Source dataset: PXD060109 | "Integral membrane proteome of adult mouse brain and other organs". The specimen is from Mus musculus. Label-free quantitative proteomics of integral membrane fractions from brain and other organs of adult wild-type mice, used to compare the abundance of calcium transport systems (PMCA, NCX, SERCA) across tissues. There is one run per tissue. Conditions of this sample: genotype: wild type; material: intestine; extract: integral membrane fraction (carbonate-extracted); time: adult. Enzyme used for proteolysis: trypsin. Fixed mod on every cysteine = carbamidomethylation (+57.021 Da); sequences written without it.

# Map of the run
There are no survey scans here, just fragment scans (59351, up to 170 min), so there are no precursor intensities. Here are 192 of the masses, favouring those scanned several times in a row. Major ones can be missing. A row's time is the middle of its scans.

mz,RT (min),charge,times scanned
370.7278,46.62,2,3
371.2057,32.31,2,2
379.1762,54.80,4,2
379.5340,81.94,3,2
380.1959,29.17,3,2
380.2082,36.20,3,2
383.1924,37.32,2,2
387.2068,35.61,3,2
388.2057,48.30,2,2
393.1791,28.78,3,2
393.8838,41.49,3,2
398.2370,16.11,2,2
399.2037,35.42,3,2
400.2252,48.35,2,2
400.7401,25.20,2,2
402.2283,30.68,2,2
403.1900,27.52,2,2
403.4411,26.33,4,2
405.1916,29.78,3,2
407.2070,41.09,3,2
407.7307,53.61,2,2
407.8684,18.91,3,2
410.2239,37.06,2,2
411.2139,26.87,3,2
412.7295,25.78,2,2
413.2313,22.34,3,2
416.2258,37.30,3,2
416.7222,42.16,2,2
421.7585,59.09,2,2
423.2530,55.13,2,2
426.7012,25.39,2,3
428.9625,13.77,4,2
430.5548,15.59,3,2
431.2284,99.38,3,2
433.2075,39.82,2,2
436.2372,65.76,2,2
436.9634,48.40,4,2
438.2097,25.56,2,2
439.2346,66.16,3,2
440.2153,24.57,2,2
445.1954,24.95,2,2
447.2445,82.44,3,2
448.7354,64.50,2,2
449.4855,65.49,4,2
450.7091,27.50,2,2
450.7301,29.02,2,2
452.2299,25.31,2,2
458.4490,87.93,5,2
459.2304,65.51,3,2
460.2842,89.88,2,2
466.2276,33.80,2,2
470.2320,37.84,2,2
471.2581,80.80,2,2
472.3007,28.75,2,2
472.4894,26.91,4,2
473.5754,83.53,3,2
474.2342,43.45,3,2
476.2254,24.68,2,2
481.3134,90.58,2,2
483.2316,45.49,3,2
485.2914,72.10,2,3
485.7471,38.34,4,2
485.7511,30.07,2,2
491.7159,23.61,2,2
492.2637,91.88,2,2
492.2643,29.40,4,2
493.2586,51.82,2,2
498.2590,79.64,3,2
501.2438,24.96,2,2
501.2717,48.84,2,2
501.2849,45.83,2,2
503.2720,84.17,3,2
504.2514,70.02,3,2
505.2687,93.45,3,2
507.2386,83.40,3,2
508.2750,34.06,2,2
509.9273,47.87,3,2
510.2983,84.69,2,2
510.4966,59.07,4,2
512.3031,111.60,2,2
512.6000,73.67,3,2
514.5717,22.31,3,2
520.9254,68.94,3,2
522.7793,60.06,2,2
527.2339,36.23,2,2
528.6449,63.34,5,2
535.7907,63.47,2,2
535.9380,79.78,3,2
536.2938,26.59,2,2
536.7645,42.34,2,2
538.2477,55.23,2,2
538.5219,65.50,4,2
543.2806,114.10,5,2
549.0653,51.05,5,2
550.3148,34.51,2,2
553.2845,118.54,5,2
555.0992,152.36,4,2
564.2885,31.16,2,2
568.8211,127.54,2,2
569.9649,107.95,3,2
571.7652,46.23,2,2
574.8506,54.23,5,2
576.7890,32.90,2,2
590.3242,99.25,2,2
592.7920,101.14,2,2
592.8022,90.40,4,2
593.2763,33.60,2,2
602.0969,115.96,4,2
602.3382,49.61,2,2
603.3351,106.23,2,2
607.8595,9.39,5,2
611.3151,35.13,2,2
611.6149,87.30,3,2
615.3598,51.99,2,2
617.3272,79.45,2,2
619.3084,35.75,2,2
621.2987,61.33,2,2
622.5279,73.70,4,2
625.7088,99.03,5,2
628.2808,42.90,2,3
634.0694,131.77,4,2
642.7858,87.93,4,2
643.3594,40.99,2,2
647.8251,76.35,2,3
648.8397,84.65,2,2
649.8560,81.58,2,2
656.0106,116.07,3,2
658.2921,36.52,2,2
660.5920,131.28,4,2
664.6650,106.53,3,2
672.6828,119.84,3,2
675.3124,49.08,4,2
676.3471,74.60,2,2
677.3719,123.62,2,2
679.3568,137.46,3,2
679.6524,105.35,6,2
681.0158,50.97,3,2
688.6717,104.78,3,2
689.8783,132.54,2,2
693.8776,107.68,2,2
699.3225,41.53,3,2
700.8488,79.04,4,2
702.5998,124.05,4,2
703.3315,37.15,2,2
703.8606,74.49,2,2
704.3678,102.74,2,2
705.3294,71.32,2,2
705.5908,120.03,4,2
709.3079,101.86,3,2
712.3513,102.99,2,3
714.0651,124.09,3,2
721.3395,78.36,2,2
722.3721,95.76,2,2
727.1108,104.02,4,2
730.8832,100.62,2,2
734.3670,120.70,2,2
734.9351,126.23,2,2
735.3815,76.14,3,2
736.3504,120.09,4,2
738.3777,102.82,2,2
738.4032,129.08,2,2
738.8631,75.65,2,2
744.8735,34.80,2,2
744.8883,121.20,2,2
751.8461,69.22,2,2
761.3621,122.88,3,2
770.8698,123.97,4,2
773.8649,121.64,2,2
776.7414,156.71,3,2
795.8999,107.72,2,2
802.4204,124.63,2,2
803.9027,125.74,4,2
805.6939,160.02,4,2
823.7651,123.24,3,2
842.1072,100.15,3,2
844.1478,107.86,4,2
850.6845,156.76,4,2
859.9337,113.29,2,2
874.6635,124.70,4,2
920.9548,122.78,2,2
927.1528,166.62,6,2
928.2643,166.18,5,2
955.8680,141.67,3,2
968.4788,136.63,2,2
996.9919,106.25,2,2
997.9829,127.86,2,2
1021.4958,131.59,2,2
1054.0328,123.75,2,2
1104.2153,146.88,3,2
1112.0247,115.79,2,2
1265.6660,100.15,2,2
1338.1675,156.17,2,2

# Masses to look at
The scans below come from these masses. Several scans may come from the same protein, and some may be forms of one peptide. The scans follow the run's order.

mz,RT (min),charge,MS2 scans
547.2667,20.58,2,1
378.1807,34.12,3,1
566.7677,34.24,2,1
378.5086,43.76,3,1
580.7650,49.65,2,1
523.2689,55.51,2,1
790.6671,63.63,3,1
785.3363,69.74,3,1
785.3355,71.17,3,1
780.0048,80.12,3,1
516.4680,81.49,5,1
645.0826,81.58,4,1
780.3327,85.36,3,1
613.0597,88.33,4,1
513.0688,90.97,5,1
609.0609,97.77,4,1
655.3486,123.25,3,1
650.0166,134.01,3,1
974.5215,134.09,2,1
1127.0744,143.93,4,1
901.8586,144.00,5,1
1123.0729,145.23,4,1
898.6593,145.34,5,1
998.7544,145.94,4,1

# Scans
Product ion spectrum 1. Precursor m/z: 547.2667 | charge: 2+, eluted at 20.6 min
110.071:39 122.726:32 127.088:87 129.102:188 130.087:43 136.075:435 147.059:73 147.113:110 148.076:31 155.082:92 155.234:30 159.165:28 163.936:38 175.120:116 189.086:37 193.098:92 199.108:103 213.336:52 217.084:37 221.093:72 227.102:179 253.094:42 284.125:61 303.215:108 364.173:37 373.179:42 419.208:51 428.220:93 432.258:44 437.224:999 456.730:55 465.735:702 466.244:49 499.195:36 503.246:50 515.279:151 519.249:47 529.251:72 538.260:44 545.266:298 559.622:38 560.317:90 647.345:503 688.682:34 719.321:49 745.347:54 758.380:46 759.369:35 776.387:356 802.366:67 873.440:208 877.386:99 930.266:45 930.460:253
Peak annotations:
* 147.11 = y1 +K
* 303.22 = y2 +R
* 432.26 = y3 +E
* 560.32 = y4 +Q
* 647.35 = y5 +S
* 776.39 = y6 +E
* 873.44 = y7 +P
* 437.22 = y7²⁺
* 930.46 = y8 +G
* 465.74 = y8²⁺
* 221.09 = b2 +YG
* 129.10 = y1-H2O
* 130.09 = y1-NH3
* 758.38 = y6-H2O
* 759.37 = y6-NH3
* 428.22 = y7-H2O²⁺
* 456.73 = y8-H2O²⁺
* 193.10 = a2
* 538.26 = parent-H2O²⁺
* 127.09 = internal GP-CO
* 155.08 = internal GP
* 189.09 = internal ES-CO
* 199.11 = internal PE-CO
* 217.08 = internal ES
* 227.10 = internal PE
* 284.13 = internal GPE
* 136.08 = imm(Y)
Putative IDs:
1. YGPESQERK (99%)
Source protein: Ectonucleotide pyrophosphatase/phosphodiesterase family member 7 (Enpp7, Q3TIW9)

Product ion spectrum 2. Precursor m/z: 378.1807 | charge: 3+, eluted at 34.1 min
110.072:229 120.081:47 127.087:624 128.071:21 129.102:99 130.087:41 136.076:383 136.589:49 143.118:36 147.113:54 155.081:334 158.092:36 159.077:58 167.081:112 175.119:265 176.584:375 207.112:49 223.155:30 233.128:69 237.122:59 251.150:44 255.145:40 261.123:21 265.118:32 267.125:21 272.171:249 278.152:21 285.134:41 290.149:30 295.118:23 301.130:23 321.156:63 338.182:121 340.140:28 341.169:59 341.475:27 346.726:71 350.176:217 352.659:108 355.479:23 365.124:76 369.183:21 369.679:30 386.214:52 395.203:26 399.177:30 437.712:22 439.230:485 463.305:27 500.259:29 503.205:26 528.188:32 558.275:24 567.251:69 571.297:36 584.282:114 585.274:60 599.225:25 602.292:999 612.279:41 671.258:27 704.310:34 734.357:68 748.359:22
Peak annotations:
* 175.12 = y1 +R
* 272.17 = y2 +P
* 136.59 = y2²⁺
* 386.21 = y3 +N
* 500.26 = y4 +N
* 571.30 = y5 +A
* 734.36 = y6 +Y
* 399.18 = b3 +NFH
* 158.09 = y1-NH3
* 255.15 = y2-NH3
* 110.07 = imm(H)
* 120.08 = imm(F)
* 136.08 = imm(Y)
Putative IDs:
1. NFHYANNPR (99%)
Source protein: Ectonucleotide pyrophosphatase/phosphodiesterase family member 7 (Enpp7, Q3TIW9)

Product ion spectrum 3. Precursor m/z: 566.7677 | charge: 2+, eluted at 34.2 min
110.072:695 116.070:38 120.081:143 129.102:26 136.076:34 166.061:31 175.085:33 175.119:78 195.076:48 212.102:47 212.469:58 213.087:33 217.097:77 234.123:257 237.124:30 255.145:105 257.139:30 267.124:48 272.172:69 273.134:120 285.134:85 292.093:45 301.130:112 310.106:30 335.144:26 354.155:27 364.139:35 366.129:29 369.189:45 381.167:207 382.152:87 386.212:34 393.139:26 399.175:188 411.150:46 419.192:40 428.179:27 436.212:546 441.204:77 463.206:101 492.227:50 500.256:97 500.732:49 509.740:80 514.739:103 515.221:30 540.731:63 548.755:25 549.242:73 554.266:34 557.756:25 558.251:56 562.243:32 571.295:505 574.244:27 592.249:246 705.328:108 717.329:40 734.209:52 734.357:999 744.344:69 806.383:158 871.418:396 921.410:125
The same neutral mass as scan 2, in a different charge state and at about the same time. Shared peaks include scan 2's b3, y1, y2, y3, y4, y5 and y6.
Peak annotations:
* 175.12 = y1 +R
* 272.17 = y2 +P
* 386.21 = y3 +N
* 500.26 = y4 +N
* 571.30 = y5 +A
* 734.36 = y6 +Y
* 871.42 = y7 +H
* 436.21 = y7²⁺
* 509.74 = y8²⁺ +F
* 399.18 = b3 +NFH
* 562.24 = b4 +Y
* 255.15 = y2-NH3
* 369.19 = y3-NH3
* 554.27 = y5-NH3
* 717.33 = y6-NH3
* 381.17 = b3-H2O
* 382.15 = b3-NH3
* 234.12 = a2
* 557.76 = parent-H2O²⁺
* 558.25 = parent-NH3²⁺
* 212.10 = internal NP
* 257.14 = internal FH-CO
* 273.13 = internal HY-CO
* 285.13 = internal FH
* 301.13 = internal HY
* 110.07 = imm(H)
* 120.08 = imm(F)
* 136.08 = imm(Y)
Putative IDs:
1. NFHYANNPR (99%)
Source protein: Ectonucleotide pyrophosphatase/phosphodiesterase family member 7 (Enpp7, Q3TIW9)

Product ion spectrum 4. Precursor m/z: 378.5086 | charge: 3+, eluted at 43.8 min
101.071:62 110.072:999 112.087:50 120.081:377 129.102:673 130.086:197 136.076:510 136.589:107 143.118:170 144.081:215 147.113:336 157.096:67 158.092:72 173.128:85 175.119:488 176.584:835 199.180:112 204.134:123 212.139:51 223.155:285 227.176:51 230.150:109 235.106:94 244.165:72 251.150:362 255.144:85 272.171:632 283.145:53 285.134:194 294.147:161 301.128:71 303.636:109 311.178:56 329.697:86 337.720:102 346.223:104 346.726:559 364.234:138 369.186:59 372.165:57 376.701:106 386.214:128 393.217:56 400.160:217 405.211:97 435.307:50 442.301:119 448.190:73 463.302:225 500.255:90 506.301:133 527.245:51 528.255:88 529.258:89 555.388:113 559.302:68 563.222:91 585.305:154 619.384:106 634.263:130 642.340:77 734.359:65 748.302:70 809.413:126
Relative to scan 3, the neutral mass is about 0.98 Da heavier. The peaks in common include scan 3's y1, y2, y3, y4 and y6. Moved by the same mass: that scan's b3 to 400.16, b4 to 563.22.
Peak annotations:
* 175.12 = y1 +R
* 272.17 = y2 +P
* 136.59 = y2²⁺
* 386.21 = y3 +N
* 500.26 = y4 +N
* 734.36 = y6 +YA
* 400.16 = b3 +N[+0.9840]FH
* 563.22 = b4 +Y
* 634.26 = b5 +A
* 748.30 = b6 +N
* 158.09 = y1-NH3
* 255.14 = y2-NH3
* 369.19 = y3-NH3
* 235.11 = a2
* 372.17 = a3
* 110.07 = imm(H)
* 112.09 = imm(R-NH3)
* 120.08 = imm(F)
* 136.08 = imm(Y)
Putative IDs:
1. N[+0.9840]FHYANNPR (95%)
Source protein: Ectonucleotide pyrophosphatase/phosphodiesterase family member 7 (Enpp7, Q3TIW9)

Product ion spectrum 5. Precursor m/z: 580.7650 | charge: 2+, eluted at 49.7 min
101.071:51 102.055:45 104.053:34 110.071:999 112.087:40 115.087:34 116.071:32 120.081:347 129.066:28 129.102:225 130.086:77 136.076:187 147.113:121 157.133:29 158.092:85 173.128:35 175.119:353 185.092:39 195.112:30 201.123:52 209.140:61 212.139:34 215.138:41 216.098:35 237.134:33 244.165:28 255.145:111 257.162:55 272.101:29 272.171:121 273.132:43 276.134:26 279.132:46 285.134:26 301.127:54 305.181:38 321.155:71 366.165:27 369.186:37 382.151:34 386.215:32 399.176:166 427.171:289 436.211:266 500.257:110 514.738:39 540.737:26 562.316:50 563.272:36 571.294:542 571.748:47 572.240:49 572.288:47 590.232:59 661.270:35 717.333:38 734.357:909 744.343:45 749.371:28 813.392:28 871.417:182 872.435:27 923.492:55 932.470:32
Against scan 3, this peptide measures about 27.99 Da heavier. The peaks in common include scan 3's y1, y2, y3, y4, y5, y6, y7 and y7²⁺. Shifted by that mass: scan 3's b3 to 427.17, b4 to 590.23.
Peak annotations:
* 175.12 = y1 +R
* 272.17 = y2 +P
* 386.22 = y3 +N
* 500.26 = y4 +N
* 571.29 = y5 +A
* 734.36 = y6 +Y
* 871.42 = y7 +H
* 436.21 = y7²⁺
* 427.17 = b3 +[+27.9949]-NFH
* 590.23 = b4 +Y
* 661.27 = b5 +A
* 158.09 = y1-NH3
* 255.15 = y2-NH3
* 369.19 = y3-NH3
* 717.33 = y6-NH3
* 272.10 = b2-H2O
* 399.18 = a3
* 273.13 = internal HY-CO
* 285.13 = internal FH
* 301.13 = internal HY
* 110.07 = imm(H)
* 112.09 = imm(R-NH3)
* 120.08 = imm(F)
* 136.08 = imm(Y)
Putative IDs:
1. [+27.9949]-NFHYANNPR (90%)
Source protein: Ectonucleotide pyrophosphatase/phosphodiesterase family member 7 (Enpp7, Q3TIW9)

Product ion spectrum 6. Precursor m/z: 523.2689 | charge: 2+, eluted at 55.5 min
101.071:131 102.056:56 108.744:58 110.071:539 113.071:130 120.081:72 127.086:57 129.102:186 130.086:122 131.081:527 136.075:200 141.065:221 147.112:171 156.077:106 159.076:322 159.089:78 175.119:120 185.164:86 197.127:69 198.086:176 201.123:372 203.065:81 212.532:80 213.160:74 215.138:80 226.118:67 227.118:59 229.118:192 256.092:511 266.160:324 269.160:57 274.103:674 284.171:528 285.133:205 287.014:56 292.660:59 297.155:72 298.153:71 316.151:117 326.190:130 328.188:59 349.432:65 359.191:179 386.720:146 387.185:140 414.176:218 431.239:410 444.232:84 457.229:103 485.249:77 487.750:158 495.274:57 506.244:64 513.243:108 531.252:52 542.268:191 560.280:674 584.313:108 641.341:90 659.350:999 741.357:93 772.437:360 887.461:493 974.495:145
Peak annotations:
* 147.11 = y1 +K
* 284.17 = y2 +H
* 431.24 = y3 +F
* 560.28 = y4 +E
* 659.35 = y5 +V
* 772.44 = y6 +L
* 386.72 = y6²⁺
* 887.46 = y7 +D
* 444.23 = y7²⁺
* 974.50 = y8 +S
* 487.75 = y8²⁺
* 159.08 = b2 +AS
* 274.10 = b3 +D
* 387.19 = b4 +L
* 129.10 = y1-H2O
* 130.09 = y1-NH3
* 266.16 = y2-H2O
* 542.27 = y4-H2O
* 641.34 = y5-H2O
* 141.07 = b2-H2O
* 256.09 = b3-H2O
* 131.08 = a2
* 359.19 = a4
* 185.16 = internal LV-CO
* 201.12 = internal DL-CO
* 203.07 = internal SD
* 213.16 = internal LV
* 229.12 = internal DL
* 285.13 = internal FH
* 316.15 = internal SDL
* 328.19 = internal DLV
* 414.18 = internal EFH
* 457.23 = internal DLVE
* 513.24 = internal VEFH
* 102.06 = imm(E)
* 110.07 = imm(H)
* 120.08 = imm(F)
Putative IDs:
1. ASDLVEFHK (99%)
Source protein: Ectonucleotide pyrophosphatase/phosphodiesterase family member 7 (Enpp7, Q3TIW9)

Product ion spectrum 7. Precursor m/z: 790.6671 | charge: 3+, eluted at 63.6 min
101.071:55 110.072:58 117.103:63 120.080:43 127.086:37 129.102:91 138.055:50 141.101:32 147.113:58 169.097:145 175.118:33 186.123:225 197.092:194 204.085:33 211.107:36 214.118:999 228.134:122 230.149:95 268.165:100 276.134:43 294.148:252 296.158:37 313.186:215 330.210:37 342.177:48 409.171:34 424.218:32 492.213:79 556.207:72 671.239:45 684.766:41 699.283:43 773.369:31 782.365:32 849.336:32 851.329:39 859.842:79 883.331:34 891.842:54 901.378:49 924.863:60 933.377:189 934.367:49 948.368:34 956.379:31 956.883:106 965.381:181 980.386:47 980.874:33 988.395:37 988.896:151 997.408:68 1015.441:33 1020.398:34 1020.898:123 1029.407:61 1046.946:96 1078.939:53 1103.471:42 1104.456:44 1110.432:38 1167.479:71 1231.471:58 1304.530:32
Peak annotations:
* 147.11 = y1 +K
* 294.15 = y2 +M[+15.9949]
* 409.17 = y3 +D
* 556.21 = y4 +M[+15.9949]
* 671.24 = y5 +D
* 1231.47 = y10
* 684.77 = y11²⁺ +H
* 891.84 = y15²⁺
* 965.38 = y16²⁺ +F
* 1029.41 = y17²⁺ +Q
* 1078.94 = y18²⁺ +V
* 214.12 = b2 +VN
* 313.19 = b3 +V
* 129.10 = y1-H2O
* 230.15 = y2-CH4SO
* 492.21 = y4-CH4SO
* 849.34 = y7-CH4SO
* 1167.48 = y10-CH4SO
* 1304.53 = y11-CH4SO
* 859.84 = y15-CH4SO²⁺
* 883.33 = y15-NH3²⁺
* 933.38 = y16-CH4SO²⁺
* 956.38 = y16-H2O²⁺
* 997.41 = y17-CH4SO²⁺
* 1020.40 = y17-H2O²⁺
* 1020.90 = y17-NH3²⁺
* 1046.95 = y18-CH4SO²⁺
* 197.09 = b2-NH3
* 296.16 = b3-NH3
* 424.22 = b4-NH3
* 186.12 = a2
* 228.13 = internal VQ
* 276.13 = internal QF
* 342.18 = internal NVQ
* 101.07 = imm(Q)
* 110.07 = imm(H)
* 120.08 = imm(F)
Putative IDs:
1. VNVQFNNGEHGFNNQDM[+15.9949]DM[+15.9949]K (99%)
Source protein: Ectonucleotide pyrophosphatase/phosphodiesterase family member 7 (Enpp7, Q3TIW9)

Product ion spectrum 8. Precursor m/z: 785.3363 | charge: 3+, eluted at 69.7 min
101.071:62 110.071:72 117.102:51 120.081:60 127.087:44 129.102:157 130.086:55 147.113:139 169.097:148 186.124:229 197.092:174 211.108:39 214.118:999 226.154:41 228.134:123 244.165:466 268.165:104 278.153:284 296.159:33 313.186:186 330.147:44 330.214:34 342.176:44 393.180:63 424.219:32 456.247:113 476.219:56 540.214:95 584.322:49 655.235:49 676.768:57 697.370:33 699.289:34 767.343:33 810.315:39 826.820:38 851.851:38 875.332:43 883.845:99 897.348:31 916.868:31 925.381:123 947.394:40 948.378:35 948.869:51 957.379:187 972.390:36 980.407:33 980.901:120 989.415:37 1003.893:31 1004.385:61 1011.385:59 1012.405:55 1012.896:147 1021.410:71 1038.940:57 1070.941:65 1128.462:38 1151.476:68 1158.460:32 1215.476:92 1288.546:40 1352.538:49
Relative to scan 7, this peptide measures about 15.99 Da lighter. The peaks in common include that scan's b2, b3 and y1. Shifted by that mass: that scan's y2 to 278.15, y3 to 393.18, y4 to 540.21, y5 to 655.24, y10 to 1215.48.
Peak annotations:
* 147.11 = y1 +K
* 278.15 = y2 +M
* 393.18 = y3 +D
* 197.09 = y3²⁺
* 540.21 = y4 +M[+15.9949]
* 655.24 = y5 +D
* 897.35 = y7 +NQ
* 1011.39 = y8 +N
* 1158.46 = y9 +F
* 1215.48 = y10 +G
* 1352.54 = y11 +H
* 676.77 = y11²⁺
* 826.82 = y14²⁺ +NGE
* 883.85 = y15²⁺ +N
* 957.38 = y16²⁺ +F
* 1021.41 = y17²⁺ +Q
* 1070.94 = y18²⁺ +V
* 214.12 = b2 +VN
* 313.19 = b3 +V
* 129.10 = y1-H2O
* 130.09 = y1-NH3
* 476.22 = y4-CH4SO
* 1151.48 = y10-CH4SO
* 851.85 = y15-CH4SO²⁺
* 875.33 = y15-NH3²⁺
* 925.38 = y16-CH4SO²⁺
* 948.38 = y16-H2O²⁺
* 948.87 = y16-NH3²⁺
* 989.42 = y17-CH4SO²⁺
* 1012.41 = y17-H2O²⁺
* 1012.90 = y17-NH3²⁺
* 1038.94 = y18-CH4SO²⁺
* 296.16 = b3-NH3
* 424.22 = b4-NH3
* 186.12 = a2
* 228.13 = internal VQ
* 342.18 = internal NVQ
* 101.07 = imm(Q)
* 110.07 = imm(H)
* 120.08 = imm(F)
Putative IDs:
1. VNVQFNNGEHGFNNQDM[+15.9949]DMK (98%)
Source protein: Ectonucleotide pyrophosphatase/phosphodiesterase family member 7 (Enpp7, Q3TIW9)

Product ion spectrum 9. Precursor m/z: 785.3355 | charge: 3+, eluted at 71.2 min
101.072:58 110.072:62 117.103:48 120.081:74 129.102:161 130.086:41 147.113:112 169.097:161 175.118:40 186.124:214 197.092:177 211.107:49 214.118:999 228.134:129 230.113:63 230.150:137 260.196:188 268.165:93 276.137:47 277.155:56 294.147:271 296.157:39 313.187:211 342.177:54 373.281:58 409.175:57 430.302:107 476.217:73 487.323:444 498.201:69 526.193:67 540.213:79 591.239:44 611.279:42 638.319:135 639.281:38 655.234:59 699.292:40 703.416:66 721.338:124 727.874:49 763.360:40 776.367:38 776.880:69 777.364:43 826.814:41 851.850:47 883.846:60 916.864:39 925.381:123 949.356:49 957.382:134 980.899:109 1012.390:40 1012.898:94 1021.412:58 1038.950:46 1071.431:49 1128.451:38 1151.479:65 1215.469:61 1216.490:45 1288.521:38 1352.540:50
Same precursor as scan 8. A modification may sit on another residue here, which would move the fragments between the two sites. The peaks in common include scan 8's y4, y5, y10, y11, y14²⁺, y15²⁺, y16²⁺ and y17²⁺.
Peak annotations:
* 147.11 = y1 +K
* 294.15 = y2 +M[+15.9949]
* 409.18 = y3 +D
* 540.21 = y4 +M
* 655.23 = y5 +D
* 1215.47 = y10
* 1352.54 = y11 +H
* 826.81 = y14²⁺ +NGE
* 883.85 = y15²⁺ +N
* 957.38 = y16²⁺ +F
* 1021.41 = y17²⁺ +Q
* 214.12 = b2 +VN
* 313.19 = b3 +V
* 129.10 = y1-H2O
* 130.09 = y1-NH3
* 230.15 = y2-CH4SO
* 276.14 = y2-H2O
* 476.22 = y4-CH4SO
* 591.24 = y5-CH4SO
* 1151.48 = y10-CH4SO
* 851.85 = y15-CH4SO²⁺
* 925.38 = y16-CH4SO²⁺
* 1012.39 = y17-H2O²⁺
* 1012.90 = y17-NH3²⁺
* 197.09 = b2-NH3
* 296.16 = b3-NH3
* 186.12 = a2
* 228.13 = internal VQ
* 342.18 = internal NVQ
* 101.07 = imm(Q)
* 110.07 = imm(H)
* 120.08 = imm(F)
Putative IDs:
1. VNVQFNNGEHGFNNQDMDM[+15.9949]K (99%)
Source protein: Ectonucleotide pyrophosphatase/phosphodiesterase family member 7 (Enpp7, Q3TIW9)

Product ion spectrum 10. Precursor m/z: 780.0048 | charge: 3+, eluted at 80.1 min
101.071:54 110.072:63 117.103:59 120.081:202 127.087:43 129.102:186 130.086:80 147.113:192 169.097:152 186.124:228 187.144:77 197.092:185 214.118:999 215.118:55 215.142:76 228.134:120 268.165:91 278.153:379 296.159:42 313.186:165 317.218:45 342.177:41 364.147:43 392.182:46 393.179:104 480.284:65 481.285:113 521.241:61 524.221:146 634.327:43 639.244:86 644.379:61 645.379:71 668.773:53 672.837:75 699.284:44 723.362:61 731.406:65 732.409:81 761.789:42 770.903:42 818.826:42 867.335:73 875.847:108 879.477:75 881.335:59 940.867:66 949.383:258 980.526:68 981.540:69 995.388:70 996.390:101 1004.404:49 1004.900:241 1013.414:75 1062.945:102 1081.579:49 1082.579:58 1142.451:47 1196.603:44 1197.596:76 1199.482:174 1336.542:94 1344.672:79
Against scan 9, the neutral mass is about 15.99 Da lighter. Recurring here: that scan's b2, b3 and y1. Moved by the same mass: scan 9's y2 to 278.15, y3 to 393.18, y4 to 524.22, y5 to 639.24, y10 to 1199.48.
Peak annotations:
* 147.11 = y1 +K
* 278.15 = y2 +M
* 393.18 = y3 +D
* 197.09 = y3²⁺
* 524.22 = y4 +M
* 639.24 = y5 +D
* 995.39 = y8 +NNQ
* 1142.45 = y9 +F
* 1199.48 = y10 +G
* 1336.54 = y11 +H
* 668.77 = y11²⁺
* 818.83 = y14²⁺ +NGE
* 875.85 = y15²⁺ +N
* 949.38 = y16²⁺ +F
* 1013.41 = y17²⁺ +Q
* 1062.95 = y18²⁺ +V
* 214.12 = b2 +VN
* 313.19 = b3 +V
* 129.10 = y1-H2O
* 130.09 = y1-NH3
* 867.34 = y15-NH3²⁺
* 940.87 = y16-NH3²⁺
* 1004.40 = y17-H2O²⁺
* 1004.90 = y17-NH3²⁺
* 296.16 = b3-NH3
* 186.12 = a2
* 228.13 = internal VQ
* 342.18 = internal NVQ
* 101.07 = imm(Q)
* 110.07 = imm(H)
* 120.08 = imm(F)
Putative IDs:
1. VNVQFNNGEHGFNNQDMDMK (99%)
Source protein: Ectonucleotide pyrophosphatase/phosphodiesterase family member 7 (Enpp7, Q3TIW9)

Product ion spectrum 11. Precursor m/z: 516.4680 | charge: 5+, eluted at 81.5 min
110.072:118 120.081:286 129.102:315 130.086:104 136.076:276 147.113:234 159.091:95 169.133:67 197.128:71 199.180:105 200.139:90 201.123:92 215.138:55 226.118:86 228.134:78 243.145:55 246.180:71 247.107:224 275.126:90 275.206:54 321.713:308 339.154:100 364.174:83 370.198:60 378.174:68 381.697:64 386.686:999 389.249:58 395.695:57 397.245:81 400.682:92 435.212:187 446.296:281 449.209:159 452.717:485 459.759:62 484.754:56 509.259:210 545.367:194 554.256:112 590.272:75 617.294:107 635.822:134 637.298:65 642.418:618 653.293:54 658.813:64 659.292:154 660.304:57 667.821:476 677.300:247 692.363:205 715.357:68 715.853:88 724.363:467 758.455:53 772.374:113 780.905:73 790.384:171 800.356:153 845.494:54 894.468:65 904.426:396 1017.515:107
Peak annotations:
* 147.11 = y1 +K
* 275.21 = y2 +K
* 389.25 = y3 +N
* 197.13 = y5³⁺ +TV
* 894.47 = y8 +GM[+15.9949]T
* 617.29 = y11²⁺ +SDH
* 667.82 = y12²⁺ +T
* 724.36 = y13²⁺ +I
* 780.91 = y14²⁺ +I
* 275.13 = b2 +HH
* 590.27 = b5 +LSD
* 677.30 = b6 +S
* 339.15 = b6²⁺
* 790.38 = b7 +L
* 395.70 = b7²⁺
* 904.43 = b8 +N
* 452.72 = b8²⁺
* 1017.52 = b9 +L
* 509.26 = b9²⁺
* 129.10 = y1-H2O
* 130.09 = y1-NH3
* 635.82 = y12-CH4SO²⁺
* 658.81 = y12-H2O²⁺
* 692.36 = y13-CH4SO²⁺
* 715.36 = y13-H2O²⁺
* 715.85 = y13-NH3²⁺
* 370.20 = b3-H2O
* 659.29 = b6-H2O
* 772.37 = b7-H2O
* 386.69 = b7-H2O²⁺
* 200.14 = internal LN-CO
* 201.12 = internal LS
* 215.14 = internal IT
* 228.13 = internal LN
* 243.15 = internal NK
* 449.21 = internal M[+15.9949]TTV
* 110.07 = imm(H)
Putative IDs:
1. HHLSDSLNLIITSDHGM[+15.9949]TTVNKK at M+1 (98%)
Source protein: Ectonucleotide pyrophosphatase/phosphodiesterase family member 7 (Enpp7, Q3TIW9)

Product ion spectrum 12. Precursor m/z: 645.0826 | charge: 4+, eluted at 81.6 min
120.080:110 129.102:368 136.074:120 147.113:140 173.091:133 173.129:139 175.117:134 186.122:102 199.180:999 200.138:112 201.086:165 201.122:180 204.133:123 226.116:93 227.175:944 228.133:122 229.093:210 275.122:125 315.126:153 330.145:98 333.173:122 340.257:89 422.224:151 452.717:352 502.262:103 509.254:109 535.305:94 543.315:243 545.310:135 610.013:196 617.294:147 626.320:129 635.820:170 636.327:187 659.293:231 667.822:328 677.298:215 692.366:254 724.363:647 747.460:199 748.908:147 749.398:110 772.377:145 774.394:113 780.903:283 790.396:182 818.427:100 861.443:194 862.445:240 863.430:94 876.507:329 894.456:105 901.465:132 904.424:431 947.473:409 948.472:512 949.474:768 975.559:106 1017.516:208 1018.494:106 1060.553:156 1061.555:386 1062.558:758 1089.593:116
Peak annotations:
* 147.11 = y1 +K
* 894.46 = y8
* 617.29 = y11²⁺ +SDH
* 667.82 = y12²⁺ +T
* 724.36 = y13²⁺ +I
* 780.90 = y14²⁺ +I
* 275.12 = b2 +HH
* 677.30 = b6
* 790.40 = b7 +L
* 904.42 = b8 +N
* 452.72 = b8²⁺
* 1017.52 = b9 +L
* 509.25 = b9²⁺
* 129.10 = y1-H2O
* 635.82 = y12-CH4SO²⁺
* 692.37 = y13-CH4SO²⁺
* 748.91 = y14-CH4SO²⁺
* 659.29 = b6-H2O
* 330.15 = b6-H2O²⁺
* 772.38 = b7-H2O
* 340.26 = internal LII
* 636.33 = y12-CH4SO²⁺ iso1
Putative IDs:
1. HHLSDSLNLIITSDHGM[+15.9949]TTVNKK (90%)
Source protein: Ectonucleotide pyrophosphatase/phosphodiesterase family member 7 (Enpp7, Q3TIW9)

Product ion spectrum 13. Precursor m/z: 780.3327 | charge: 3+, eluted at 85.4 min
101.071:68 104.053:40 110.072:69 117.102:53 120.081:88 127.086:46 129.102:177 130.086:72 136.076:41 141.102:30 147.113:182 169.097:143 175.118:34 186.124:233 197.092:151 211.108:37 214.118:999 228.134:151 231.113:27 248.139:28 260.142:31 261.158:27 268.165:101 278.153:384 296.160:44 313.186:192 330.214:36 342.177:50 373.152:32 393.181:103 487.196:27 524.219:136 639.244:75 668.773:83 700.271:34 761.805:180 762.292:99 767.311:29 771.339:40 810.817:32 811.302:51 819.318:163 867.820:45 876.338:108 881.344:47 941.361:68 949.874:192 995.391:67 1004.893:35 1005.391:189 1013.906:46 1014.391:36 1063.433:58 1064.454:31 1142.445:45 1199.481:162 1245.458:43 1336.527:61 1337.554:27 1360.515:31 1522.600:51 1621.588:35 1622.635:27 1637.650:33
Against scan 10, this peptide measures about 0.98 Da heavier. Recurring here: scan 10's y3, y3²⁺, y4, y5, y8, y10, y11 and y11²⁺. Moved by the same mass, divided by the ion's charge: scan 10's y14²⁺ to 819.32, y15²⁺ to 876.34, y16²⁺ to 949.87, y17²⁺ to 1013.91, y18²⁺ to 1063.43.
Peak annotations:
* 147.11 = y1 +K
* 278.15 = y2 +M
* 393.18 = y3 +D
* 197.09 = y3²⁺
* 524.22 = y4 +M
* 639.24 = y5 +D
* 767.31 = y6 +Q
* 881.34 = y7 +N
* 995.39 = y8 +N
* 1199.48 = y10 +GF
* 1336.53 = y11 +H
* 668.77 = y11²⁺
* 1522.60 = y13 +GE
* 761.81 = y13²⁺
* 819.32 = y14²⁺ +N[+0.9840]
* 876.34 = y15²⁺ +N
* 949.87 = y16²⁺ +F
* 1013.91 = y17²⁺ +Q
* 1063.43 = y18²⁺ +V
* 214.12 = b2 +VN
* 313.19 = b3 +V
* 129.10 = y1-H2O
* 130.09 = y1-NH3
* 260.14 = y2-H2O
* 867.82 = y15-NH3²⁺
* 941.36 = y16-NH3²⁺
* 1004.89 = y17-H2O²⁺
* 1005.39 = y17-NH3²⁺
* 296.16 = b3-NH3
* 186.12 = a2
* 228.13 = internal VQ
* 342.18 = internal NVQ
* 101.07 = imm(Q)
* 104.05 = imm(M)
* 110.07 = imm(H)
* 120.08 = imm(F)
Putative IDs:
1. VNVQFNN[+0.9840]GEHGFNNQDMDMK (98%)
Source protein: Ectonucleotide pyrophosphatase/phosphodiesterase family member 7 (Enpp7, Q3TIW9)

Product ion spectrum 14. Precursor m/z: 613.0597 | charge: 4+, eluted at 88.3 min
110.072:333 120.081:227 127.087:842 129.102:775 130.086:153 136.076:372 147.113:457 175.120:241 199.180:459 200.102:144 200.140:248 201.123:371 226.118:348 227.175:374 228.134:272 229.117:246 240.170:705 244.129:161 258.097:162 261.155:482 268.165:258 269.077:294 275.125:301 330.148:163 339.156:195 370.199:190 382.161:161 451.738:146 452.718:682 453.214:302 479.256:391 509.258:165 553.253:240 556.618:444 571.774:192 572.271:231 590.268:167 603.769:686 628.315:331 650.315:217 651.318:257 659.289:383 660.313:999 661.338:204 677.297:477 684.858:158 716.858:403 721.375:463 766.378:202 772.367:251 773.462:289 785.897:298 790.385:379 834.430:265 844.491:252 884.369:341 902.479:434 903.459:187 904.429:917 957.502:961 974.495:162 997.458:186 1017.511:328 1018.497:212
Against scan 12, the neutral mass is about 128.09 Da lighter. The peaks in common include that scan's b2, b6, b7, b8, b8²⁺, b9, b9²⁺ and y1. Shifted by that mass, divided by the ion's charge: that scan's y8 to 766.38 (y7 here), y11²⁺ to 553.25 (y10²⁺ here), y12²⁺ to 603.77 (y11²⁺ here), y13²⁺ to 660.31 (y12²⁺ here), y14²⁺ to 716.86 (y13²⁺ here).
Peak annotations:
* 147.11 = y1 +K
* 261.16 = y2 +N
* 766.38 = y7
* 553.25 = y10²⁺ +SDH
* 603.77 = y11²⁺ +T
* 660.31 = y12²⁺ +I
* 716.86 = y13²⁺ +I
* 275.13 = b2 +HH
* 590.27 = b5 +LSD
* 677.30 = b6 +S
* 339.16 = b6²⁺
* 790.39 = b7 +L
* 904.43 = b8 +N
* 452.72 = b8²⁺
* 1017.51 = b9 +L
* 509.26 = b9²⁺
* 129.10 = y1-H2O
* 130.09 = y1-NH3
* 244.13 = y2-NH3
* 571.77 = y11-CH4SO²⁺
* 628.32 = y12-CH4SO²⁺
* 651.32 = y12-H2O²⁺
* 684.86 = y13-CH4SO²⁺
* 370.20 = b3-H2O
* 229.12 = b4-H2O²⁺
* 659.29 = b6-H2O
* 330.15 = b6-H2O²⁺
* 772.37 = b7-H2O
* 199.18 = internal LI-CO
* 200.14 = internal LN-CO
* 201.12 = internal LS
* 227.18 = internal LI
* 228.13 = internal LN
* 110.07 = imm(H)
* 572.27 = y11-CH4SO²⁺ iso1
Putative IDs:
1. HHLSDSLNLIITSDHGM[+15.9949]TTVNK (99%)
Source protein: Ectonucleotide pyrophosphatase/phosphodiesterase family member 7 (Enpp7, Q3TIW9)

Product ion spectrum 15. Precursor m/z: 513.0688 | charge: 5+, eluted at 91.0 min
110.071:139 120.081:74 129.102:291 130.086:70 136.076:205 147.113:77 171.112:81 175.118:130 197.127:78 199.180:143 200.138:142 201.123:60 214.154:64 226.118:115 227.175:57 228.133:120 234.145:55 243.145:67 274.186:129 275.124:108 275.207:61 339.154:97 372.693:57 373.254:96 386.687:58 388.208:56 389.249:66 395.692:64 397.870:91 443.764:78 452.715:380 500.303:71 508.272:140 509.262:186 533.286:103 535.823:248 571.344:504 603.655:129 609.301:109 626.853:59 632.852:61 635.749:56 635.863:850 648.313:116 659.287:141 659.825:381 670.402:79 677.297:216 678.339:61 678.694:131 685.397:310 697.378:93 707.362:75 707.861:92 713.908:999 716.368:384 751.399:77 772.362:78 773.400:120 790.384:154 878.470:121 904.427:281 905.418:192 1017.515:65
Compared with scan 12, the neutral mass is about 15.99 Da lighter. Shared peaks include scan 12's b2, b6, b7, b8, b8²⁺, b9, b9²⁺ and y1. Moved by the same mass, divided by the ion's charge: that scan's y8 to 878.47, y11²⁺ to 609.30, y12²⁺ to 659.83, y13²⁺ to 716.37.
Peak annotations:
* 147.11 = y1 +K
* 275.21 = y2 +K
* 389.25 = y3 +N
* 197.13 = y5³⁺ +TV
* 878.47 = y8 +GMT
* 508.27 = y9²⁺ +H
* 609.30 = y11²⁺ +SD
* 659.83 = y12²⁺ +T
* 716.37 = y13²⁺ +I
* 275.12 = b2 +HH
* 388.21 = b3 +L
* 677.30 = b6 +SDS
* 339.15 = b6²⁺
* 790.38 = b7 +L
* 395.69 = b7²⁺
* 904.43 = b8 +N
* 452.72 = b8²⁺
* 1017.52 = b9 +L
* 509.26 = b9²⁺
* 129.10 = y1-H2O
* 130.09 = y1-NH3
* 707.36 = y13-H2O²⁺
* 659.29 = b6-H2O
* 772.36 = b7-H2O
* 386.69 = b7-H2O²⁺
* 707.86 = b13-NH3²⁺
* 110.07 = imm(H)
Putative IDs:
1. HHLSDSLNLIITSDHGMTTVNKK (99%)
Source protein: Ectonucleotide pyrophosphatase/phosphodiesterase family member 7 (Enpp7, Q3TIW9)

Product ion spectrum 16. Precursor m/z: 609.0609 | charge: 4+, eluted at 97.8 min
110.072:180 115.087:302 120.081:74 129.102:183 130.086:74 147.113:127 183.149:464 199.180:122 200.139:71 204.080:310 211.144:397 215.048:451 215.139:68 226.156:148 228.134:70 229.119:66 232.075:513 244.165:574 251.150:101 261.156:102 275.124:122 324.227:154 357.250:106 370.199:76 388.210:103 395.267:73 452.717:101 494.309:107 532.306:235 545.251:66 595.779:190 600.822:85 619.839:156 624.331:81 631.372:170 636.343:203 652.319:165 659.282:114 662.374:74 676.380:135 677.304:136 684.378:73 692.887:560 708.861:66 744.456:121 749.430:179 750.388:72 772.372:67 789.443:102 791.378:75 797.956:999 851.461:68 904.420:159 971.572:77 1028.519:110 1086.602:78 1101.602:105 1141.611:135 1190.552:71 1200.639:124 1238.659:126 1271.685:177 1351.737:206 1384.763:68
Compared with scan 14, the neutral mass is about 16.00 Da lighter. Recurring here: that scan's b2, b6, b8, b8²⁺, y1 and y2. Moved by the same mass, divided by the ion's charge: that scan's y7 to 750.39, y10²⁺ to 545.25, y11²⁺ to 595.78, y12²⁺ to 652.32, y13²⁺ to 708.86.
Peak annotations:
* 147.11 = y1 +K
* 261.16 = y2 +N
* 750.39 = y7
* 545.25 = y10²⁺ +SDH
* 1190.55 = y11 +T
* 595.78 = y11²⁺
* 652.32 = y12²⁺ +I
* 708.86 = y13²⁺ +I
* 275.12 = b2 +HH
* 388.21 = b3 +L
* 677.30 = b6 +SDS
* 904.42 = b8 +LN
* 452.72 = b8²⁺
* 129.10 = y1-H2O
* 130.09 = y1-NH3
* 370.20 = b3-H2O
* 229.12 = b4-H2O²⁺
* 659.28 = b6-H2O
* 772.37 = b7-H2O
* 1028.52 = b19-H2O²⁺
* 110.07 = imm(H)
Putative IDs:
1. HHLSDSLNLIITSDHGMTTVNK (99%)
Source protein: Ectonucleotide pyrophosphatase/phosphodiesterase family member 7 (Enpp7, Q3TIW9)
Probable second peptide in the scan: ACPLLANDNILHHLPK (3+), giving b2 232.08, y2 244.17, y3 357.25, y4 494.31, y5 631.37, y6 744.46, y9 1086.60, y11 1271.69, y12 1384.76

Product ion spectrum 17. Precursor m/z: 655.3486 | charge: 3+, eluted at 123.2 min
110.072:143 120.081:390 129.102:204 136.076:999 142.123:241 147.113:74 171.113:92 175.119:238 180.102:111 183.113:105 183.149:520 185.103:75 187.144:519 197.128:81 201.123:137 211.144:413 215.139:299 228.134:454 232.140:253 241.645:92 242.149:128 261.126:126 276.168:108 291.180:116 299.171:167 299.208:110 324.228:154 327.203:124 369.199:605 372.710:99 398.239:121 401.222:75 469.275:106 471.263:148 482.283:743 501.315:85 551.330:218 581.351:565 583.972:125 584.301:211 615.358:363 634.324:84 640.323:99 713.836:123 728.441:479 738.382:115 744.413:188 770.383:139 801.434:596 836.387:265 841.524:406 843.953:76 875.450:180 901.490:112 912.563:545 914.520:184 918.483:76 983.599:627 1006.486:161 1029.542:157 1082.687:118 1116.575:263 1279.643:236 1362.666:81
Peak annotations:
* 175.12 = y1 +R
* 232.14 = y2 +G
* 369.20 = y3 +H
* 185.10 = y3²⁺
* 482.28 = y4 +I
* 241.65 = y4²⁺
* 581.35 = y5 +V
* 291.18 = y5²⁺
* 744.41 = y6 +Y
* 372.71 = y6²⁺
* 801.43 = y7 +G
* 401.22 = y7²⁺
* 914.52 = y8 +L
* 1029.54 = y9 +D
* 1116.58 = y10 +S
* 1279.64 = y11 +Y
* 640.32 = y11²⁺
* 713.84 = y12²⁺ +M[+15.9949]
* 770.38 = y13²⁺ +L
* 875.45 = y15²⁺ +PL
* 583.97 = y15³⁺
* 215.14 = b2 +IT
* 738.38 = y13-CH4SO²⁺
* 197.13 = b2-H2O
* 187.14 = a2
* 171.11 = internal LG
* 183.15 = internal PL-CO
* 211.14 = internal PL
* 261.13 = internal LM[+15.9949]
* 324.23 = internal PLL
* 471.26 = internal PLLM[+15.9949]
* 634.32 = internal PLLM[+15.9949]Y
* 110.07 = imm(H)
* 136.08 = imm(Y)
* 584.30 = y15³⁺ iso1
Putative IDs:
1. ITPLLM[+15.9949]YSDLGYVIHGR (99%)
Source protein: Ectonucleotide pyrophosphatase/phosphodiesterase family member 7 (Enpp7, Q3TIW9)
Probable second peptide in the scan: AGVVAALLNVNLR (2+), giving b3 228.13, b4 327.20, b5 398.24, b6 469.28, y4 501.32, y5 615.36, y6 728.44, y7 841.52, y8 912.56, y9 983.60

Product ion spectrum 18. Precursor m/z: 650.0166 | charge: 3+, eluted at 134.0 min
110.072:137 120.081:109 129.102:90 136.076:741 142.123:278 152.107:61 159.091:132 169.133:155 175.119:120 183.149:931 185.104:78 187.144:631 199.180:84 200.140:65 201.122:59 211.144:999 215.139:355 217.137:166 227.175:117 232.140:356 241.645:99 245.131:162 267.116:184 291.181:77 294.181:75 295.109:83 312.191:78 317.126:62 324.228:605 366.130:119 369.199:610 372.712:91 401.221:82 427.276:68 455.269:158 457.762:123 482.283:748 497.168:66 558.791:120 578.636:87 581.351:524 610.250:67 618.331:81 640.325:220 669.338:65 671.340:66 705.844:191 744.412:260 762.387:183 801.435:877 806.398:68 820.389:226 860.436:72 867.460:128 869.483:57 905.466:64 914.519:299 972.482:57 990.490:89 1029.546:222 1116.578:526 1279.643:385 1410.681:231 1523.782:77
Against scan 17, this peptide measures about 16.00 Da lighter. The peaks in common include scan 17's y6²⁺, y7, y7²⁺, y8, y9, y10, y11 and y11²⁺. Shifted by that mass, divided by the ion's charge: that scan's y12²⁺ to 705.84, y13²⁺ to 762.39, y15²⁺ to 867.46, y15³⁺ to 578.64.
Peak annotations:
* 175.12 = y1 +R
* 232.14 = y2 +G
* 369.20 = y3 +H
* 185.10 = y3²⁺
* 482.28 = y4 +I
* 241.65 = y4²⁺
* 581.35 = y5 +V
* 291.18 = y5²⁺
* 744.41 = y6 +Y
* 372.71 = y6²⁺
* 801.44 = y7 +G
* 401.22 = y7²⁺
* 914.52 = y8 +L
* 457.76 = y8²⁺
* 1029.55 = y9 +D
* 1116.58 = y10 +S
* 558.79 = y10²⁺
* 1279.64 = y11 +Y
* 640.33 = y11²⁺
* 1410.68 = y12 +M
* 705.84 = y12²⁺
* 762.39 = y13²⁺ +L
* 867.46 = y15²⁺ +PL
* 578.64 = y15³⁺
* 215.14 = b2 +IT
* 312.19 = b3 +P
* 294.18 = b3-H2O
* 187.14 = a2
* 183.15 = internal PL-CO
* 199.18 = internal LL-CO
* 211.14 = internal PL
* 217.14 = internal LM-CO
* 227.18 = internal LL
* 245.13 = internal LM
* 267.12 = internal MY-CO
* 295.11 = internal MY
* 324.23 = internal PLL
* 366.13 = internal YSD
* 455.27 = internal PLLM
* 497.17 = internal MYSD
* 618.33 = internal PLLMY
* 110.07 = imm(H)
* 136.08 = imm(Y)
Putative IDs:
1. ITPLLMYSDLGYVIHGR (99%)
Source protein: Ectonucleotide pyrophosphatase/phosphodiesterase family member 7 (Enpp7, Q3TIW9)

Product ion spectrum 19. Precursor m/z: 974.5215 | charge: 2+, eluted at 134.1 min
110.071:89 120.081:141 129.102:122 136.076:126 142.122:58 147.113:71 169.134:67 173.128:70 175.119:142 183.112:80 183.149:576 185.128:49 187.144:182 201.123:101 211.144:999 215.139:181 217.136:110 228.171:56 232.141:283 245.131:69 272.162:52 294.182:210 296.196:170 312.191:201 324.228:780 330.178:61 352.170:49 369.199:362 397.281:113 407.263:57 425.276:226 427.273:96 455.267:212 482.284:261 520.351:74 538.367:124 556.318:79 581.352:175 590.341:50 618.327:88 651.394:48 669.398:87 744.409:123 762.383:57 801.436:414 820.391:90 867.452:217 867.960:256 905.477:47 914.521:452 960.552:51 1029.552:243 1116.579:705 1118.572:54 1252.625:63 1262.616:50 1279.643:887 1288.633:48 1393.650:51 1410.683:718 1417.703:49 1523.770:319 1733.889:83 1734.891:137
Same neutral mass as scan 18, at another charge and at about the same time. The peaks in common include scan 18's y7, y8, y9, y10, y11, y12, y13²⁺ and y15²⁺.
Peak annotations:
* 175.12 = y1 +R
* 232.14 = y2 +G
* 369.20 = y3 +H
* 482.28 = y4 +I
* 581.35 = y5 +V
* 744.41 = y6 +Y
* 801.44 = y7 +G
* 914.52 = y8 +L
* 1029.55 = y9 +D
* 1116.58 = y10 +S
* 1279.64 = y11 +Y
* 1410.68 = y12 +M
* 1523.77 = y13 +L
* 762.38 = y13²⁺
* 1733.89 = y15 +PL
* 867.45 = y15²⁺
* 215.14 = b2 +IT
* 312.19 = b3 +P
* 425.28 = b4 +L
* 669.40 = b6 +LM
* 352.17 = y3-NH3
* 1262.62 = y11-NH3
* 1393.65 = y12-NH3
* 294.18 = b3-H2O
* 407.26 = b4-H2O
* 520.35 = b5-H2O
* 651.39 = b6-H2O
* 187.14 = a2
* 397.28 = a4
* 183.15 = internal PL-CO
* 211.14 = internal PL
* 217.14 = internal LM-CO
* 245.13 = internal LM
* 324.23 = internal PLL
* 455.27 = internal PLLM
* 110.07 = imm(H)
* 136.08 = imm(Y)
* 867.96 = y15²⁺ iso1
* 1734.89 = y15 iso1
Putative IDs:
1. ITPLLMYSDLGYVIHGR (99%)
Source protein: Ectonucleotide pyrophosphatase/phosphodiesterase family member 7 (Enpp7, Q3TIW9)

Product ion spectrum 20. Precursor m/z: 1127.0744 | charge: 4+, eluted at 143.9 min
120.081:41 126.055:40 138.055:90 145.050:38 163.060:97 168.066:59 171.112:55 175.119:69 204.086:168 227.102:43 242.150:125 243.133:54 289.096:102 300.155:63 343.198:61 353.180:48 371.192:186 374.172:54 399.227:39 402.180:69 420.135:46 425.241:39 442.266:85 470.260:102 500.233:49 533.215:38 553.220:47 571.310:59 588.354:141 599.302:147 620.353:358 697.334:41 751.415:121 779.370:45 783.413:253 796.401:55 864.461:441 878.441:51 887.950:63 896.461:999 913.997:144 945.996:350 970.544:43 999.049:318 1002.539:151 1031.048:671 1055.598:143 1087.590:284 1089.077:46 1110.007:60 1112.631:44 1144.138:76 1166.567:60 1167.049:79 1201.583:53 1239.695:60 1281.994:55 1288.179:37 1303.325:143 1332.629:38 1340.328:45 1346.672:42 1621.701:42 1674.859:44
Peak annotations:
* 175.12 = y1 +R
* 1239.70 = y11
* 620.35 = y11²⁺
* 783.41 = y14²⁺ +PND
* 896.46 = y16²⁺ +PE
* 946.00 = y17²⁺ +V
* 1002.54 = y18²⁺ +I
* 1031.05 = y19²⁺ +G
* 1087.59 = y20²⁺ +L
* 1144.14 = y21²⁺ +L
* 1288.18 = y23²⁺ +CQ
* 242.15 = b3 +AGL
* 371.19 = b4 +E
* 470.26 = b5 +V
* 599.30 = b6 +E
* 1110.01 = b19²⁺
* 588.35 = y11-CH4SO²⁺
* 751.42 = y14-CH4SO²⁺
* 864.46 = y16-CH4SO²⁺
* 887.95 = y16-NH3²⁺
* 914.00 = y17-CH4SO²⁺
* 970.54 = y18-CH4SO²⁺
* 999.05 = y19-CH4SO²⁺
* 1055.60 = y20-CH4SO²⁺
* 353.18 = b4-H2O
* 343.20 = a4
* 442.27 = a5
* 571.31 = a6
* 171.11 = internal GL
* 227.10 = internal EP
* 243.13 = internal LE
* 289.10 = internal CQ
* 300.16 = internal GLE
* 374.17 = internal EPF
* 402.18 = internal CQL
* 420.14 = internal MCQ
* 697.33 = internal PFESVH
* 120.08 = imm(F)
Putative IDs:
1. AGLEVEPFESVHVYELMCQLLGIVPEPNDGNPGILRPM[+15.9949]LR (90%)
Source protein: Ectonucleotide pyrophosphatase/phosphodiesterase family member 7 (Enpp7, Q3TIW9)

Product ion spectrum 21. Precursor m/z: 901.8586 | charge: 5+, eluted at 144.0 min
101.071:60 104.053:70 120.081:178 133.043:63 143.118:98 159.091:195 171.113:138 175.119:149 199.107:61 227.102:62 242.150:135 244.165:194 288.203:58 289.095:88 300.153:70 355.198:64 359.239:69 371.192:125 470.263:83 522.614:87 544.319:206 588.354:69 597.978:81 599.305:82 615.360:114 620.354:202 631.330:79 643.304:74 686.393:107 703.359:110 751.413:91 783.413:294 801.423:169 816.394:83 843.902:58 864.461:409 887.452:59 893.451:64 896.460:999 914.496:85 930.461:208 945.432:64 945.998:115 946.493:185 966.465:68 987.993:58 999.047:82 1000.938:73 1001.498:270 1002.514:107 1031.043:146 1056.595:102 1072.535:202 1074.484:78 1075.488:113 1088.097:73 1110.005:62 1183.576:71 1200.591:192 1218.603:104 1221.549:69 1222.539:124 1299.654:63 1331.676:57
The same neutral mass as scan 20, in a different charge state and at about the same time. Recurring here: that scan's b6, b19²⁺, y1, y11²⁺, y14²⁺, y16²⁺, y17²⁺ and y19²⁺.
Peak annotations:
* 175.12 = y1 +R
* 288.20 = y2 +L
* 620.35 = y11²⁺
* 783.41 = y14²⁺ +PND
* 522.61 = y14³⁺
* 896.46 = y16²⁺ +PE
* 597.98 = y16³⁺
* 946.00 = y17²⁺ +V
* 1031.04 = y19²⁺ +GI
* 242.15 = b3 +AGL
* 371.19 = b4 +E
* 470.26 = b5 +V
* 599.31 = b6 +E
* 843.90 = b15²⁺
* 1110.01 = b19²⁺
* 588.35 = y11-CH4SO²⁺
* 751.41 = y14-CH4SO²⁺
* 864.46 = y16-CH4SO²⁺
* 887.45 = y16-H2O²⁺
* 999.05 = y19-CH4SO²⁺
* 101.07 = a2
* 104.05 = imm(M)
* 120.08 = imm(F)
* 133.04 = imm(C(cam))
* 946.49 = y17²⁺ iso1
Putative IDs:
1. AGLEVEPFESVHVYELMCQLLGIVPEPNDGNPGILRPM[+15.9949]LR (90%)
Source protein: Ectonucleotide pyrophosphatase/phosphodiesterase family member 7 (Enpp7, Q3TIW9)
Probable second peptide in the scan: AVEASNAYSSILQAVQAAEDAAGQALR (3+), giving b2 171.11, b3 300.15, y3 359.24, y5 544.32, y6 615.36, b7 643.30, y7 686.39, y8 801.42, y9 930.46, y10 1001.50, y11 1072.54, y12 1200.59

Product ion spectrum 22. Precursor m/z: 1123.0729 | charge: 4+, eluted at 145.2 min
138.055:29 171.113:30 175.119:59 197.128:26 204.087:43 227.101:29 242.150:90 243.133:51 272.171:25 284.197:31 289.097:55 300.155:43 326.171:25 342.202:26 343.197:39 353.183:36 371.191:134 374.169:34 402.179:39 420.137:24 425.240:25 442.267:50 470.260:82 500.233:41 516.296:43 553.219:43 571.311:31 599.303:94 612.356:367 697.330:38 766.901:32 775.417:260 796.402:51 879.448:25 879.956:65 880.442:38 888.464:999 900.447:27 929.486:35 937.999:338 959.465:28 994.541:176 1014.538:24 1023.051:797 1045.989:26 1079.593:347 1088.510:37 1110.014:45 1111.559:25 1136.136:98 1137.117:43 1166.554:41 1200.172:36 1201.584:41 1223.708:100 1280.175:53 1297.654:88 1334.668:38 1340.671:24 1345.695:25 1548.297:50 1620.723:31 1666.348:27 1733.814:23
Against scan 21, this peptide measures about 15.99 Da lighter. Shared peaks include scan 21's b3, b4, b5, b6, b19²⁺ and y1. Moved by the same mass, divided by the ion's charge: scan 21's y11²⁺ to 612.36, y14²⁺ to 775.42, y16²⁺ to 888.46, y17²⁺ to 938.00, y19²⁺ to 1023.05.
Peak annotations:
* 175.12 = y1 +R
* 516.30 = y4 +PML
* 1223.71 = y11
* 612.36 = y11²⁺
* 775.42 = y14²⁺ +PND
* 888.46 = y16²⁺ +PE
* 938.00 = y17²⁺ +V
* 994.54 = y18²⁺ +I
* 1023.05 = y19²⁺ +G
* 1079.59 = y20²⁺ +L
* 1136.14 = y21²⁺ +L
* 1200.17 = y22²⁺ +Q
* 1280.18 = y23²⁺ +C
* 1345.70 = y24²⁺ +M
* 1548.30 = y27²⁺ +YEL
* 1666.35 = y29²⁺ +HV
* 1297.65 = y34³⁺
* 1340.67 = y35³⁺ +E
* 242.15 = b3 +AGL
* 371.19 = b4 +E
* 470.26 = b5 +V
* 599.30 = b6 +E
* 900.45 = b16²⁺
* 1045.99 = b18²⁺ +MC
* 1110.01 = b19²⁺ +Q
* 1166.55 = b20²⁺ +L
* 766.90 = y14-NH3²⁺
* 879.96 = y16-NH3²⁺
* 929.49 = y17-NH3²⁺
* 1014.54 = y19-NH3²⁺
* 353.18 = b4-H2O
* 343.20 = a4
* 442.27 = a5
* 571.31 = a6
* 171.11 = internal GL
* 197.13 = internal VP
* 227.10 = internal EP
* 243.13 = internal LE
* 284.20 = internal LLG
* 289.10 = internal CQ
* 300.16 = internal GLE
* 326.17 = internal VEP
* 342.20 = internal LEV
* 374.17 = internal EPF
* 402.18 = internal CQL
* 420.14 = internal MCQ
* 697.33 = internal PFESVH
Putative IDs:
1. AGLEVEPFESVHVYELMCQLLGIVPEPNDGNPGILRPMLR (90%)
Source protein: Ectonucleotide pyrophosphatase/phosphodiesterase family member 7 (Enpp7, Q3TIW9)

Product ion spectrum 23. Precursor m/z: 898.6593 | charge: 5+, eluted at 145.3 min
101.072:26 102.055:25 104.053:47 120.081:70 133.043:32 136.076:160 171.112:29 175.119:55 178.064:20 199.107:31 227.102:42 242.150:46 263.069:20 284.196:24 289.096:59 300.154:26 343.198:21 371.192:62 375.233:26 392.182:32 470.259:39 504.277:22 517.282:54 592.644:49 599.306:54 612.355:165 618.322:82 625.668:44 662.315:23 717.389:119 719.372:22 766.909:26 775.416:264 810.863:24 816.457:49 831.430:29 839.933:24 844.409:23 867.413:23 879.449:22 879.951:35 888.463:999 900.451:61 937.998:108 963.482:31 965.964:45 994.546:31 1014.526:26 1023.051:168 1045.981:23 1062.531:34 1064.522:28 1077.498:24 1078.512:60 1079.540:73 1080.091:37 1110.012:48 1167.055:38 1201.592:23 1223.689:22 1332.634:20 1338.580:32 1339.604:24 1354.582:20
Same neutral mass as scan 22, at another charge and at about the same time. Shared peaks include that scan's b19²⁺, y1, y11²⁺, y14²⁺, y16²⁺, y17²⁺, y18²⁺ and y19²⁺.
Peak annotations:
* 175.12 = y1 +R
* 612.36 = y11²⁺
* 775.42 = y14²⁺ +PND
* 517.28 = y14³⁺
* 839.93 = y15²⁺ +E
* 888.46 = y16²⁺ +P
* 592.64 = y16³⁺
* 938.00 = y17²⁺ +V
* 625.67 = y17³⁺
* 994.55 = y18²⁺ +I
* 1023.05 = y19²⁺ +G
* 242.15 = b3 +AGL
* 371.19 = b4 +E
* 470.26 = b5 +V
* 599.31 = b6 +E
* 900.45 = b16²⁺
* 965.96 = b17²⁺ +M
* 1045.98 = b18²⁺ +C
* 1110.01 = b19²⁺ +Q
* 766.91 = y14-NH3²⁺
* 831.43 = y15-NH3²⁺
* 879.45 = y16-H2O²⁺
* 879.95 = y16-NH3²⁺
* 101.07 = a2
* 343.20 = a4
* 171.11 = internal GL
* 199.11 = internal EP-CO
* 227.10 = internal EP
* 284.20 = internal LLG
* 289.10 = internal CQ
* 300.15 = internal GLE
* 392.18 = internal VYE
* 102.06 = imm(E)
* 104.05 = imm(M)
* 120.08 = imm(F)
* 133.04 = imm(C(cam))
* 136.08 = imm(Y)
Putative IDs:
1. AGLEVEPFESVHVYELMCQLLGIVPEPNDGNPGILRPMLR (90%)
Source protein: Ectonucleotide pyrophosphatase/phosphodiesterase family member 7 (Enpp7, Q3TIW9)
Probable second peptide in the scan: APVTYDALM[+15.9949]DMEYLDMVVNESLR (3+), giving y3 375.23, y4 504.28, y5 618.32, y6 717.39, y7 816.46

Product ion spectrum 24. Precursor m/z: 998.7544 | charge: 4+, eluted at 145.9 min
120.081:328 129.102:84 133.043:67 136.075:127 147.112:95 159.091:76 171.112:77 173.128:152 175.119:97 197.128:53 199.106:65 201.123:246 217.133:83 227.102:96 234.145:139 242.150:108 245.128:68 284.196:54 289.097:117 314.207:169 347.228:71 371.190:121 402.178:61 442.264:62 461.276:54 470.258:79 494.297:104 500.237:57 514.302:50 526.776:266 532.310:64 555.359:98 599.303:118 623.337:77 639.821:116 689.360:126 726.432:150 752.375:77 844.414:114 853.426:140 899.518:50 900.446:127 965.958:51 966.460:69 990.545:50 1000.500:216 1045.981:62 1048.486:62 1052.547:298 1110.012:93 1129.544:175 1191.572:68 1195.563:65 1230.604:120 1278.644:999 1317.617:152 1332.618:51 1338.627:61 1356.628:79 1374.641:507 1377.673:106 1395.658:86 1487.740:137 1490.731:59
Against scan 23, the neutral mass is about 497.27 Da lighter. Shared peaks include that scan's b4, b5, b6, b16²⁺, b17²⁺, b18²⁺, b19²⁺ and y1. Shifted by that mass, divided by the ion's charge: scan 23's y14²⁺ to 526.78 (y10²⁺ here), y16²⁺ to 639.82 (y12²⁺ here), y17²⁺ to 689.36 (y13²⁺ here).
Peak annotations:
* 175.12 = y1 +R
* 555.36 = y5
* 726.43 = y7 +GN
* 1052.55 = y10 +PND
* 526.78 = y10²⁺
* 1278.64 = y12 +PE
* 639.82 = y12²⁺
* 689.36 = y13²⁺ +V
* 242.15 = b3 +AGL
* 371.19 = b4 +E
* 470.26 = b5 +V
* 599.30 = b6 +E
* 900.45 = b16²⁺
* 965.96 = b17²⁺ +M
* 1045.98 = b18²⁺ +C
* 1110.01 = b19²⁺ +Q
* 442.26 = a5
* 171.11 = internal GL
* 197.13 = internal VP
* 199.11 = internal EP-CO
* 217.13 = internal PF-CO
* 227.10 = internal EP
* 245.13 = internal PF
* 284.20 = internal LLG
* 289.10 = internal CQ
* 402.18 = internal CQL
* 120.08 = imm(F)
* 133.04 = imm(C(cam))
* 136.08 = imm(Y)
* 966.46 = b17²⁺ iso1
Putative IDs:
1. AGLEVEPFESVHVYELMCQLLGIVPEPNDGNPGILR (90%)
Source protein: Ectonucleotide pyrophosphatase/phosphodiesterase family member 7 (Enpp7, Q3TIW9)

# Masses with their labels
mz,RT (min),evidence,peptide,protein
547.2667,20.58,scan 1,YGPESQERK,Enpp7
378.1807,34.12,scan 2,NFHYANNPR,Enpp7
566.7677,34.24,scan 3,NFHYANNPR,Enpp7
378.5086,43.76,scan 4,N[+0.9840]FHYANNPR,Enpp7
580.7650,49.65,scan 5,[+27.9949]-NFHYANNPR,Enpp7
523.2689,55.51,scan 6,ASDLVEFHK,Enpp7
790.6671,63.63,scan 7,VNVQFNNGEHGFNNQDM[+15.9949]DM[+15.9949]K,Enpp7
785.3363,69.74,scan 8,VNVQFNNGEHGFNNQDM[+15.9949]DMK,Enpp7
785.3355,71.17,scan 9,VNVQFNNGEHGFNNQDMDM[+15.9949]K,Enpp7
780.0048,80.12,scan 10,VNVQFNNGEHGFNNQDMDMK,Enpp7
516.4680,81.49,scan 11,HHLSDSLNLIITSDHGM[+15.9949]TTVNKK at M+1,Enpp7
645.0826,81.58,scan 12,HHLSDSLNLIITSDHGM[+15.9949]TTVNKK,Enpp7
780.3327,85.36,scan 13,VNVQFNN[+0.9840]GEHGFNNQDMDMK,Enpp7
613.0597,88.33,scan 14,HHLSDSLNLIITSDHGM[+15.9949]TTVNK,Enpp7
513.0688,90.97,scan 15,HHLSDSLNLIITSDHGMTTVNKK,Enpp7
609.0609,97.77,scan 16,HHLSDSLNLIITSDHGMTTVNK,Enpp7
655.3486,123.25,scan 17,ITPLLM[+15.9949]YSDLGYVIHGR,Enpp7
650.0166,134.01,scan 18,ITPLLMYSDLGYVIHGR,Enpp7
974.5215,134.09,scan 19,ITPLLMYSDLGYVIHGR,Enpp7
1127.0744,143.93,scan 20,AGLEVEPFESVHVYELMCQLLGIVPEPNDGNPGILRPM[+15.9949]LR,Enpp7
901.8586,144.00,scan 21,AGLEVEPFESVHVYELMCQLLGIVPEPNDGNPGILRPM[+15.9949]LR,Enpp7
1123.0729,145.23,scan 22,AGLEVEPFESVHVYELMCQLLGIVPEPNDGNPGILRPMLR,Enpp7
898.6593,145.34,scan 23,AGLEVEPFESVHVYELMCQLLGIVPEPNDGNPGILRPMLR,Enpp7
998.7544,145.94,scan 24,AGLEVEPFESVHVYELMCQLLGIVPEPNDGNPGILR,Enpp7

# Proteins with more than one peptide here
- Scans 1, 2, 3, 4, 5, 6, 7, 8, 9, 10, 11, 12, 13, 14, 15, 16, 17, 18, 19, 20, 21, 22, 23 and 24: 9 peptides of Ectonucleotide pyrophosphatase/phosphodiesterase family member 7 (Enpp7, Q3TIW9). These scans cover residues 202-210, 230-261, 315-360 and 372-411 of its 439 residues.